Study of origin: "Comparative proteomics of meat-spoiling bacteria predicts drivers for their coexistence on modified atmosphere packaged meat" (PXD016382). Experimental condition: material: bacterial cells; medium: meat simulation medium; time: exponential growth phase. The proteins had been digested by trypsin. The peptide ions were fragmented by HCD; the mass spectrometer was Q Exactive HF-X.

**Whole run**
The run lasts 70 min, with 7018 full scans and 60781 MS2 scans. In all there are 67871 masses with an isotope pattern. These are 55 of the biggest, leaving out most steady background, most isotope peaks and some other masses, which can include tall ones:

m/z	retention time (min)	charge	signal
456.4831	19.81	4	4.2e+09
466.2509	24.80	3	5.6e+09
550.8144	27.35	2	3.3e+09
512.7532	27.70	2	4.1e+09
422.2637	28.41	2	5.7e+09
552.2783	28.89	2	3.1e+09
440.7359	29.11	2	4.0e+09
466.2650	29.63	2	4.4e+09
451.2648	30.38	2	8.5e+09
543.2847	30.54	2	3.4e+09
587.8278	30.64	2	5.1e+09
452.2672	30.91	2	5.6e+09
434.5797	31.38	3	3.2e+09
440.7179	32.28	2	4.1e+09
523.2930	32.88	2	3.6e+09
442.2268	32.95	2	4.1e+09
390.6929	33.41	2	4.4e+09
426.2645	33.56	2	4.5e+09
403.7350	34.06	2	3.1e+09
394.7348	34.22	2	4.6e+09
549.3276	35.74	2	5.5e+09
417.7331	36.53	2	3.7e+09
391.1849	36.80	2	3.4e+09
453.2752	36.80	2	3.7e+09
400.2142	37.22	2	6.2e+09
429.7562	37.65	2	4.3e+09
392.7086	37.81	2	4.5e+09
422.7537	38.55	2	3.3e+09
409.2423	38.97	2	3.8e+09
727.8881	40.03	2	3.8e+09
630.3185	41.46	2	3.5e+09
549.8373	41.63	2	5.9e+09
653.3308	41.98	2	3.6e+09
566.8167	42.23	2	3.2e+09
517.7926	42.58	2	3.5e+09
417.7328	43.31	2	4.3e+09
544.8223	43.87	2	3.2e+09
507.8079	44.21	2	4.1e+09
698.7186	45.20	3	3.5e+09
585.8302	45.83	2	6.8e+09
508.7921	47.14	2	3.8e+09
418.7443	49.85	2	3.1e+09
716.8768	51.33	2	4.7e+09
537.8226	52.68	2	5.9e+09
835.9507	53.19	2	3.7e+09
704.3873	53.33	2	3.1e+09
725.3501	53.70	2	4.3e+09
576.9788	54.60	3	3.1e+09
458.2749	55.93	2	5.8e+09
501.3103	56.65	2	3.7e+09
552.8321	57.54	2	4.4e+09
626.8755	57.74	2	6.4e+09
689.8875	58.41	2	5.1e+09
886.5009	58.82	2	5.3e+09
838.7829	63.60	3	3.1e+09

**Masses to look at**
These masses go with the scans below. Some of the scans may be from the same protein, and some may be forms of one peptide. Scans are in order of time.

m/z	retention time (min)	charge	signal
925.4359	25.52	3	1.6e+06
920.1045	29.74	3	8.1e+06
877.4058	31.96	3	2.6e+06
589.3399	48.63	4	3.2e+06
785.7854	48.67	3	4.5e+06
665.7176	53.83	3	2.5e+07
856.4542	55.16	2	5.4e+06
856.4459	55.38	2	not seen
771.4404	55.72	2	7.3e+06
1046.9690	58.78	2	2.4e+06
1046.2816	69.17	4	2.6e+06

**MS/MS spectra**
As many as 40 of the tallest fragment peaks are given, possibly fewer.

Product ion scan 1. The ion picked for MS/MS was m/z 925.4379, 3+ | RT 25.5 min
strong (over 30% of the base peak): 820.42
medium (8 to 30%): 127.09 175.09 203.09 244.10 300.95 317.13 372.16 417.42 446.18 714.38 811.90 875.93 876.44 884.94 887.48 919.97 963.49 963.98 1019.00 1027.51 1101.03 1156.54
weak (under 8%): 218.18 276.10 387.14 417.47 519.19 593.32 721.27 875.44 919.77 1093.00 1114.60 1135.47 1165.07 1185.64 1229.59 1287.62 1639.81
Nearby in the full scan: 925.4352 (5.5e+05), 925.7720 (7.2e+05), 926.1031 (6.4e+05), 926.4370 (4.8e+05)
Fragment matches: 175.09 -> a2; 203.09 -> b2; 244.10 -> internal NE; 276.10 -> internal QM(ox); 317.13 -> b3; 372.16 -> internal NEQ; 446.18 -> b4; 519.19 -> internal NEQM(ox); 593.32 -> y10++; 714.38 -> y12++; 721.27 -> b6; 811.90 -> y14-NH3++; 820.42 -> y14++; 875.44 -> y15-H2O++; 875.93 -> y15-NH3++; 876.44 -> y15-NH3++ iso1; 887.48 -> y7; 919.77 -> p-NH3+++; 919.97 -> y16++; 963.49 -> y17++; 1019.00 -> y18-NH3++; 1027.51 -> y18++; 1101.03 -> y19++; 1114.60 -> y9; 1135.47 -> b10; 1156.54 -> y20-NH3++; 1165.07 -> y20++; 1185.64 -> y10; 1229.59 -> y21++; 1639.81 -> y14
Rank 1: AMNEQM(ox)QSAQPDNQANINQQQNKK [99%]
From: ATP-dependent Clp protease ATP-binding subunit (KII88_03160, A0AB35FY37)

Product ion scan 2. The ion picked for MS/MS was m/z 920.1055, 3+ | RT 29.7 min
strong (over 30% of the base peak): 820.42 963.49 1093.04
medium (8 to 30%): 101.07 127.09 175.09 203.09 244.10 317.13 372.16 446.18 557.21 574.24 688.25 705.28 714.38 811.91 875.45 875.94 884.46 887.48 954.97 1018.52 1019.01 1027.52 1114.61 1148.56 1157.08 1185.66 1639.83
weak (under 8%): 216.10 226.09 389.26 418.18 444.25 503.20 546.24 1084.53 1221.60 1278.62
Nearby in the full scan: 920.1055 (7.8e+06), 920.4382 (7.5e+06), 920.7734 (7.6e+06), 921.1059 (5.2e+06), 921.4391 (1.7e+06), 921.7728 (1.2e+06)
Against scan 1, this peptide measures about 16.00 Da lighter. Recurring here: scan 1's y7, y9, y10, y12++, y14, y14++, y17++ and y18++. Moved by the same mass, divided by the ion's charge: scan 1's b6 to 705.28, y19++ to 1093.04, y20++ to 1157.08, y21++ to 1221.60.
Fragment matches: 101.07 -> immonium Q; 175.09 -> a2; 203.09 -> b2; 216.10 -> internal QS; 226.09 -> internal NE-H2O; 244.10 -> internal NE; 317.13 -> b3; 372.16 -> internal NEQ; 389.26 -> y3; 418.18 -> a4; 444.25 -> y7++; 446.18 -> b4; 503.20 -> internal MNEQ; 546.24 -> a5; 557.21 -> b5-NH3; 574.24 -> b5; 688.25 -> b6-NH3; 705.28 -> b6; 714.38 -> y12++; 811.91 -> y14-NH3++; 820.42 -> y14++; 875.45 -> y15-H2O++; 875.94 -> y15-NH3++; 884.46 -> y15++; 887.48 -> y7; 954.97 -> y17-NH3++; 963.49 -> y17++; 1018.52 -> y18-H2O++; 1019.01 -> y18-NH3++; 1027.52 -> y18++; 1084.53 -> y19-NH3++; 1093.04 -> y19++; 1114.61 -> y9; 1148.56 -> y20-NH3++; 1157.08 -> y20++; 1185.66 -> y10; 1221.60 -> y21++; 1278.62 -> y22++; 1639.83 -> y14
Rank 1: AMNEQMQSAQPDNQANINQQQNKK [99%]
From: ATP-dependent Clp protease ATP-binding subunit (KII88_03160, A0AB35FY37)

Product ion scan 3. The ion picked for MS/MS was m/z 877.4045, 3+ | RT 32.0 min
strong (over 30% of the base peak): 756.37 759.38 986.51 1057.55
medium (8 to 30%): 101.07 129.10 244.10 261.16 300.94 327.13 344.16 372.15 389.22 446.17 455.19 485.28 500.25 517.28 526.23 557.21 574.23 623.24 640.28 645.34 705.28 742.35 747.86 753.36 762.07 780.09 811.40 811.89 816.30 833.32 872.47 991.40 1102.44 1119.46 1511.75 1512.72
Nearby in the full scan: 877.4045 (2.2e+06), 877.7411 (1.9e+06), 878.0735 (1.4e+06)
Against scan 2, this peptide measures about 128.10 Da lighter. Recurring here: that scan's b4, b5 and b6. Shifted by that mass: that scan's y3 to 261.16 (y2 here), y7 to 759.38 (y6 here), y9 to 986.51 (y8 here), y10 to 1057.55 (y9 here), y14 to 1511.75 (y13 here).
Fragment matches: 101.07 -> immonium Q; 129.10 -> y1-H2O; 244.10 -> internal NE; 261.16 -> y2; 327.13 -> internal PDN; 389.22 -> y3; 446.17 -> b4; 455.19 -> internal QPDN; 500.25 -> y4-NH3; 517.28 -> y4; 526.23 -> internal PDNQA; 557.21 -> b5-NH3; 574.23 -> b5; 640.28 -> internal PDNQAN; 645.34 -> y5; 705.28 -> b6; 742.35 -> y6-NH3; 747.86 -> y13-NH3++; 756.37 -> y13++; 759.38 -> y6; 811.40 -> y14-H2O++; 811.89 -> y14-NH3++; 816.30 -> b7-NH3; 833.32 -> b7; 872.47 -> y7; 986.51 -> y8; 991.40 -> b9; 1057.55 -> y9; 1102.44 -> b10-NH3; 1119.46 -> b10; 1511.75 -> y13
Rank 1: AMNEQMQSAQPDNQANINQQQNK [99%]
From: ATP-dependent Clp protease ATP-binding subunit (KII88_03160, A0AB35FY37)

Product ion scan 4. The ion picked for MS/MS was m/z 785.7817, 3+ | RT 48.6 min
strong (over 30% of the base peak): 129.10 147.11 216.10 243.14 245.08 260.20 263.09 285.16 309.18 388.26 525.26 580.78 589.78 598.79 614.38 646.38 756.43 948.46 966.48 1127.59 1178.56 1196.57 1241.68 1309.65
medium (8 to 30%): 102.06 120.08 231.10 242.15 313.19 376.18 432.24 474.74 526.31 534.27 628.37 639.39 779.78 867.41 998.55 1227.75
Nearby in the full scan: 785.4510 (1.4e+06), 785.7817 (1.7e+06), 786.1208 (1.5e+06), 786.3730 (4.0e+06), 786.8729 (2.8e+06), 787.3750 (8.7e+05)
Fragment matches: 102.06 -> immonium E; 120.08 -> immonium F; 129.10 -> y1-H2O; 147.11 -> y1; 260.20 -> y2; 432.24 -> b3; 614.38 -> y11++; 628.37 -> b5; 756.43 -> b6; 779.78 -> p-NH3+++; 998.55 -> b8; 1127.59 -> b9; 1227.75 -> y11
Rank 1: RFQPVQIEEPSKEATIQILK selected as M+1 [90%]
From: ATP-dependent Clp protease ATP-binding subunit (KII88_03160, A0AB35FY37)

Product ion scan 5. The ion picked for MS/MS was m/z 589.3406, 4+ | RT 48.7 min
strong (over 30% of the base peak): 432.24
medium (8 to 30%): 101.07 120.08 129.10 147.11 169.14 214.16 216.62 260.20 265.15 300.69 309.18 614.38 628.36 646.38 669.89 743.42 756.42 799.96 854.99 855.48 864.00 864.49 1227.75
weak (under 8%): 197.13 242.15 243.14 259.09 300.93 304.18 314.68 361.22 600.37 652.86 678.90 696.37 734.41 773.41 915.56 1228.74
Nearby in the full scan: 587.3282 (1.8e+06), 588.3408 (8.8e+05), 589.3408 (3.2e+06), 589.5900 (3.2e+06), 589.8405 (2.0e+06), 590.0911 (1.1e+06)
Fragment matches: 101.07 -> immonium Q; 120.08 -> immonium F; 129.10 -> y1-H2O; 147.11 -> y1; 169.14 -> internal PV-CO; 197.13 -> internal PV; 214.16 -> internal QI-CO; 216.62 -> b3++; 242.15 -> internal QI; 243.14 -> internal IE; 259.09 -> internal EE; 260.20 -> y2; 265.15 -> b4++; 304.18 -> b2; 314.68 -> b5++; 432.24 -> b3; 600.37 -> a5; 614.38 -> y11++; 628.36 -> b5; 669.89 -> y12-H2O++; 678.90 -> y12++; 734.41 -> y13-H2O++; 743.42 -> y13++; 756.42 -> b6; 799.96 -> y14++; 854.99 -> y15-H2O++; 855.48 -> y15-NH3++; 864.00 -> y15++; 864.49 -> y15++ iso1; 915.56 -> y8; 1227.75 -> y11
Rank 1: RFQPVQIEEPSKEATIQILK [99%]
From: ATP-dependent Clp protease ATP-binding subunit (KII88_03160, A0AB35FY37)

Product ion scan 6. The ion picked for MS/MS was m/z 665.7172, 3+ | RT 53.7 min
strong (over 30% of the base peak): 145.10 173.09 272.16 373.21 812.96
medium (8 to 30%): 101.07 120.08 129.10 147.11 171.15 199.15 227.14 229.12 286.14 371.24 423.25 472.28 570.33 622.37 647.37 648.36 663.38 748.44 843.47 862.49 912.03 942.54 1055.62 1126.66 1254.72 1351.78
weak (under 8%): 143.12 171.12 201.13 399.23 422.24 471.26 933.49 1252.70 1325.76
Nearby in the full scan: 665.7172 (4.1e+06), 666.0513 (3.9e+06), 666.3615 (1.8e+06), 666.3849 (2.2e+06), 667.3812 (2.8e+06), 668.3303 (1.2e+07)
Fragment matches: 101.07 -> immonium Q; 129.10 -> y1-H2O; 143.12 -> internal AV-CO; 145.10 -> a2; 147.11 -> y1; 171.12 -> internal AV; 171.15 -> internal VV-CO; 173.09 -> b2; 199.15 -> internal VV; 201.13 -> internal VE-CO; 229.12 -> internal VE; 272.16 -> b3; 286.14 -> internal VEG; 373.21 -> y3; 399.23 -> internal AVVE; 471.26 -> internal VENK; 472.28 -> y4; 663.38 -> y12++; 748.44 -> y14++; 812.96 -> y15++; 843.47 -> y7; 862.49 -> y16++; 912.03 -> y17++; 942.54 -> y8; 1055.62 -> y9; 1126.66 -> y10; 1254.72 -> y11; 1325.76 -> y12
Rank 1: TAVVEGLAQAIVENKVPEK [99%]
From: ATP-dependent Clp protease ATP-binding subunit (KII88_03160, A0AB35FY37)

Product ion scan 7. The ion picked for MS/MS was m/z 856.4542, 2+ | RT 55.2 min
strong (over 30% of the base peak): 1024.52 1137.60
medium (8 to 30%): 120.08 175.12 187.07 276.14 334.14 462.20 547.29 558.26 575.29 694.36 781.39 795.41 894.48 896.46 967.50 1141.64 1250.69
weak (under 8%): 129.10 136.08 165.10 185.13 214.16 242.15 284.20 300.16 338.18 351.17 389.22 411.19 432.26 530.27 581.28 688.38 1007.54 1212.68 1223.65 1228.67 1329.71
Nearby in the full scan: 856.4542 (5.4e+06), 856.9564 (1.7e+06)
Fragment matches: 120.08 -> immonium F; 136.08 -> immonium Y; 175.12 -> y1; 187.07 -> b2; 214.16 -> internal QL-CO; 242.15 -> internal QL; 276.14 -> internal FQ; 334.14 -> b3; 389.22 -> internal FQL; 462.20 -> b4; 547.29 -> a5; 558.26 -> b5-NH3; 575.29 -> b5; 581.28 -> y4; 688.38 -> b6; 694.36 -> y5; 795.41 -> y6; 896.46 -> y7; 967.50 -> y8; 1024.52 -> y9; 1137.60 -> y10; 1250.69 -> y11
Rank 1: GEFQLIGATTLNEYR [90%]
From: ATP-dependent Clp protease ATP-binding subunit (KII88_03160, A0AB35FY37)
Likely co-fragmented peptide: IAVVTSPTGAVIEDIAR (2+), giving 185.13 -> b2; 284.20 -> b3; 1141.64 -> y11; 1228.67 -> y12; 1329.71 -> y13

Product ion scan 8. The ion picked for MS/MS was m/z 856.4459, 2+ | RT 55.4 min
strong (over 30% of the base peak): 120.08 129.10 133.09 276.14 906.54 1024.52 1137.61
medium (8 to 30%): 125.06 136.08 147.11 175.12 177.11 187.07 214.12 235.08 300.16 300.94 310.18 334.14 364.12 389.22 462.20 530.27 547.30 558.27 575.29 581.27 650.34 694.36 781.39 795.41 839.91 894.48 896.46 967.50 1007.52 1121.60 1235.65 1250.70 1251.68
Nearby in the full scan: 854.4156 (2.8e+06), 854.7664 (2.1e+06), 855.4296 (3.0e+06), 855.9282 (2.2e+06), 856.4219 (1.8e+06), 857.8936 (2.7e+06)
Same precursor as scan 7 and at about the same time. Recurring here: scan 7's y1, y4, y5, y6, y7, y8, y9 and y10.
Fragment matches: 120.08 -> immonium F; 136.08 -> immonium Y; 175.12 -> y1; 187.07 -> b2; 334.14 -> b3; 389.22 -> internal FQL; 462.20 -> b4; 547.30 -> a5; 558.27 -> b5-NH3; 575.29 -> b5; 581.27 -> y4; 694.36 -> y5; 795.41 -> y6; 896.46 -> y7; 967.50 -> y8; 1024.52 -> y9; 1137.61 -> y10
Rank 1: GEFQLIGATTLNEYR [99%]
From: ATP-dependent Clp protease ATP-binding subunit (KII88_03160, A0AB35FY37)

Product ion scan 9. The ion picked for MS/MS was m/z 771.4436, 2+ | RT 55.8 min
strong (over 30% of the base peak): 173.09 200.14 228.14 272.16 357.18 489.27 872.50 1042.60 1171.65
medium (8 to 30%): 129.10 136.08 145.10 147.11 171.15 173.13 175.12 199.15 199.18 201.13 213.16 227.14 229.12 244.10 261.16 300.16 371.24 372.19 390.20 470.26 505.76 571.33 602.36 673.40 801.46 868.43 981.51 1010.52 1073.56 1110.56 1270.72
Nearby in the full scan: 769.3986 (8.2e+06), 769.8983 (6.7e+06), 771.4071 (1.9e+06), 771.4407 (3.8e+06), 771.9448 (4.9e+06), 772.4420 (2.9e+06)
Against scan 6, this peptide measures about 453.26 Da lighter. The peaks in common include scan 6's b2, b3 and y1. Shifted by that mass: that scan's y7 to 390.20 (y3 here), y8 to 489.27 (y4 here), y9 to 602.36 (y5 here), y10 to 673.40 (y6 here), y11 to 801.46 (y7 here).
Fragment matches: 129.10 -> y1-H2O; 145.10 -> a2; 147.11 -> y1; 171.15 -> internal VV-CO; 173.09 -> b2; 199.15 -> internal VV; 201.13 -> internal VE-CO; 213.16 -> internal IV; 229.12 -> internal VE; 244.10 -> internal EN; 261.16 -> y2; 272.16 -> b3; 300.16 -> internal EGL; 371.24 -> b4; 372.19 -> y3-H2O; 390.20 -> y3; 489.27 -> y4; 602.36 -> y5; 673.40 -> y6; 801.46 -> y7; 872.50 -> y8; 1042.60 -> y10; 1171.65 -> y11; 1270.72 -> y12
Rank 1: TAVVEGLAQAIVENK [99%]
From: ATP-dependent Clp protease ATP-binding subunit (KII88_03160, A0AB35FY37)

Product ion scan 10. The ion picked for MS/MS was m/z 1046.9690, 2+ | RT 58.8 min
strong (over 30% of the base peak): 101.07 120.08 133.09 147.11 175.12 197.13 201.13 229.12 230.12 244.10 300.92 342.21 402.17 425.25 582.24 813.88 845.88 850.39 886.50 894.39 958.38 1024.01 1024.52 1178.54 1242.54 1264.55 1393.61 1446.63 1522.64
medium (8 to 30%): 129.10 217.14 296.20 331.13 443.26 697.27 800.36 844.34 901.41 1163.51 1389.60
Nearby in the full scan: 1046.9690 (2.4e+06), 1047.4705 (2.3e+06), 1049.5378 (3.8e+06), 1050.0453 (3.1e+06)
Fragment matches: 101.07 -> immonium Q; 120.08 -> immonium F; 175.12 -> y1; 331.13 -> internal SQD; 402.17 -> b4; 582.24 -> y4; 697.27 -> y5; 813.88 -> y14-CH4SO++; 844.34 -> y6; 845.88 -> y14++; 850.39 -> b8; 894.39 -> y15-H2O++; 958.38 -> y7; 1178.54 -> y10-CH4SO; 1242.54 -> y10; 1389.60 -> y11; 1446.63 -> y12
Rank 1: ASQDPFGFGNINFDEMM(ox)R selected as M+1 [50%] / ASQDPFGFGNINFDEM(ox)MR selected as M+1 [45%]
The fragments leave the site open.
From: ATP-dependent Clp protease ATP-binding subunit (KII88_03160, A0AB35FY37)

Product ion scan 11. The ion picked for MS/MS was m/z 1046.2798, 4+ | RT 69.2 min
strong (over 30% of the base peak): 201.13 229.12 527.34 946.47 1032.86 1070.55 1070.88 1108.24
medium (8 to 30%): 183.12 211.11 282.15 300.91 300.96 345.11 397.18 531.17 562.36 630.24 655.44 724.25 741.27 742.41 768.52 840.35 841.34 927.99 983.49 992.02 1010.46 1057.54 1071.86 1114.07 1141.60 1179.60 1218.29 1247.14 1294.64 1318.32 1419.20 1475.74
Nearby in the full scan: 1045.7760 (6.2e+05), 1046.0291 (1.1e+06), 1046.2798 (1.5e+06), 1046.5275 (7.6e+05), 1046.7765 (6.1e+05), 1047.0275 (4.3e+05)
Fragment matches: 201.13 -> a2; 211.11 -> b2-H2O; 229.12 -> b2; 282.15 -> b3-H2O; 345.11 -> internal DND; 397.18 -> b4-H2O; 527.34 -> y5; 562.36 -> y11++; 655.44 -> y6; 741.27 -> b7-H2O; 742.41 -> y15++; 768.52 -> y7; 840.35 -> b8-H2O; 841.34 -> b8-NH3; 927.99 -> y19++; 992.02 -> y21++; 1032.86 -> y30+++; 1057.54 -> y22++; 1070.55 -> y31+++; 1070.88 -> y31+++ iso1; 1108.24 -> y32+++; 1114.07 -> y23++; 1179.60 -> y34+++; 1247.14 -> y25++
Rank 1: EVADNDDVILFIDEVHEIMGAGNAEGGMDAGNILKPALAR selected as M+2 [90%]
From: ATP-dependent Clp protease ATP-binding subunit (KII88_03160, A0AB35FY37)

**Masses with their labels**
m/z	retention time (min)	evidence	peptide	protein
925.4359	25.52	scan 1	AMNEQM(ox)QSAQPDNQANINQQQNKK	ATP-dependent Clp protease ATP-binding subunit (A0AB35FY37)
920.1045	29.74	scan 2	AMNEQMQSAQPDNQANINQQQNKK	ATP-dependent Clp protease ATP-binding subunit (A0AB35FY37)
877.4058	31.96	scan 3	AMNEQMQSAQPDNQANINQQQNK	ATP-dependent Clp protease ATP-binding subunit (A0AB35FY37)
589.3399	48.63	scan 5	RFQPVQIEEPSKEATIQILK	ATP-dependent Clp protease ATP-binding subunit (A0AB35FY37)
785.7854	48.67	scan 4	RFQPVQIEEPSKEATIQILK selected as M+1	ATP-dependent Clp protease ATP-binding subunit (A0AB35FY37)
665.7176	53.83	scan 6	TAVVEGLAQAIVENKVPEK	ATP-dependent Clp protease ATP-binding subunit (A0AB35FY37)
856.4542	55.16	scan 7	GEFQLIGATTLNEYR	ATP-dependent Clp protease ATP-binding subunit (A0AB35FY37)
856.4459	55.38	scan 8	GEFQLIGATTLNEYR	ATP-dependent Clp protease ATP-binding subunit (A0AB35FY37)
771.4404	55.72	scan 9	TAVVEGLAQAIVENK	ATP-dependent Clp protease ATP-binding subunit (A0AB35FY37)
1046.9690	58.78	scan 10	ASQDPFGFGNINFDEMM(ox)R selected as M+1 (site uncertain)	ATP-dependent Clp protease ATP-binding subunit (A0AB35FY37)
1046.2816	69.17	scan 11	EVADNDDVILFIDEVHEIMGAGNAEGGMDAGNILKPALAR selected as M+2	ATP-dependent Clp protease ATP-binding subunit (A0AB35FY37)

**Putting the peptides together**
- Scans 1, 2, 3, 4, 5, 6, 7, 8, 9, 10 and 11: 8 peptides of ATP-dependent Clp protease ATP-binding subunit (KII88_03160, A0AB35FY37). These scans cover residues 2-43, 105-123, 157-211 and 222-241 of its 687 residues.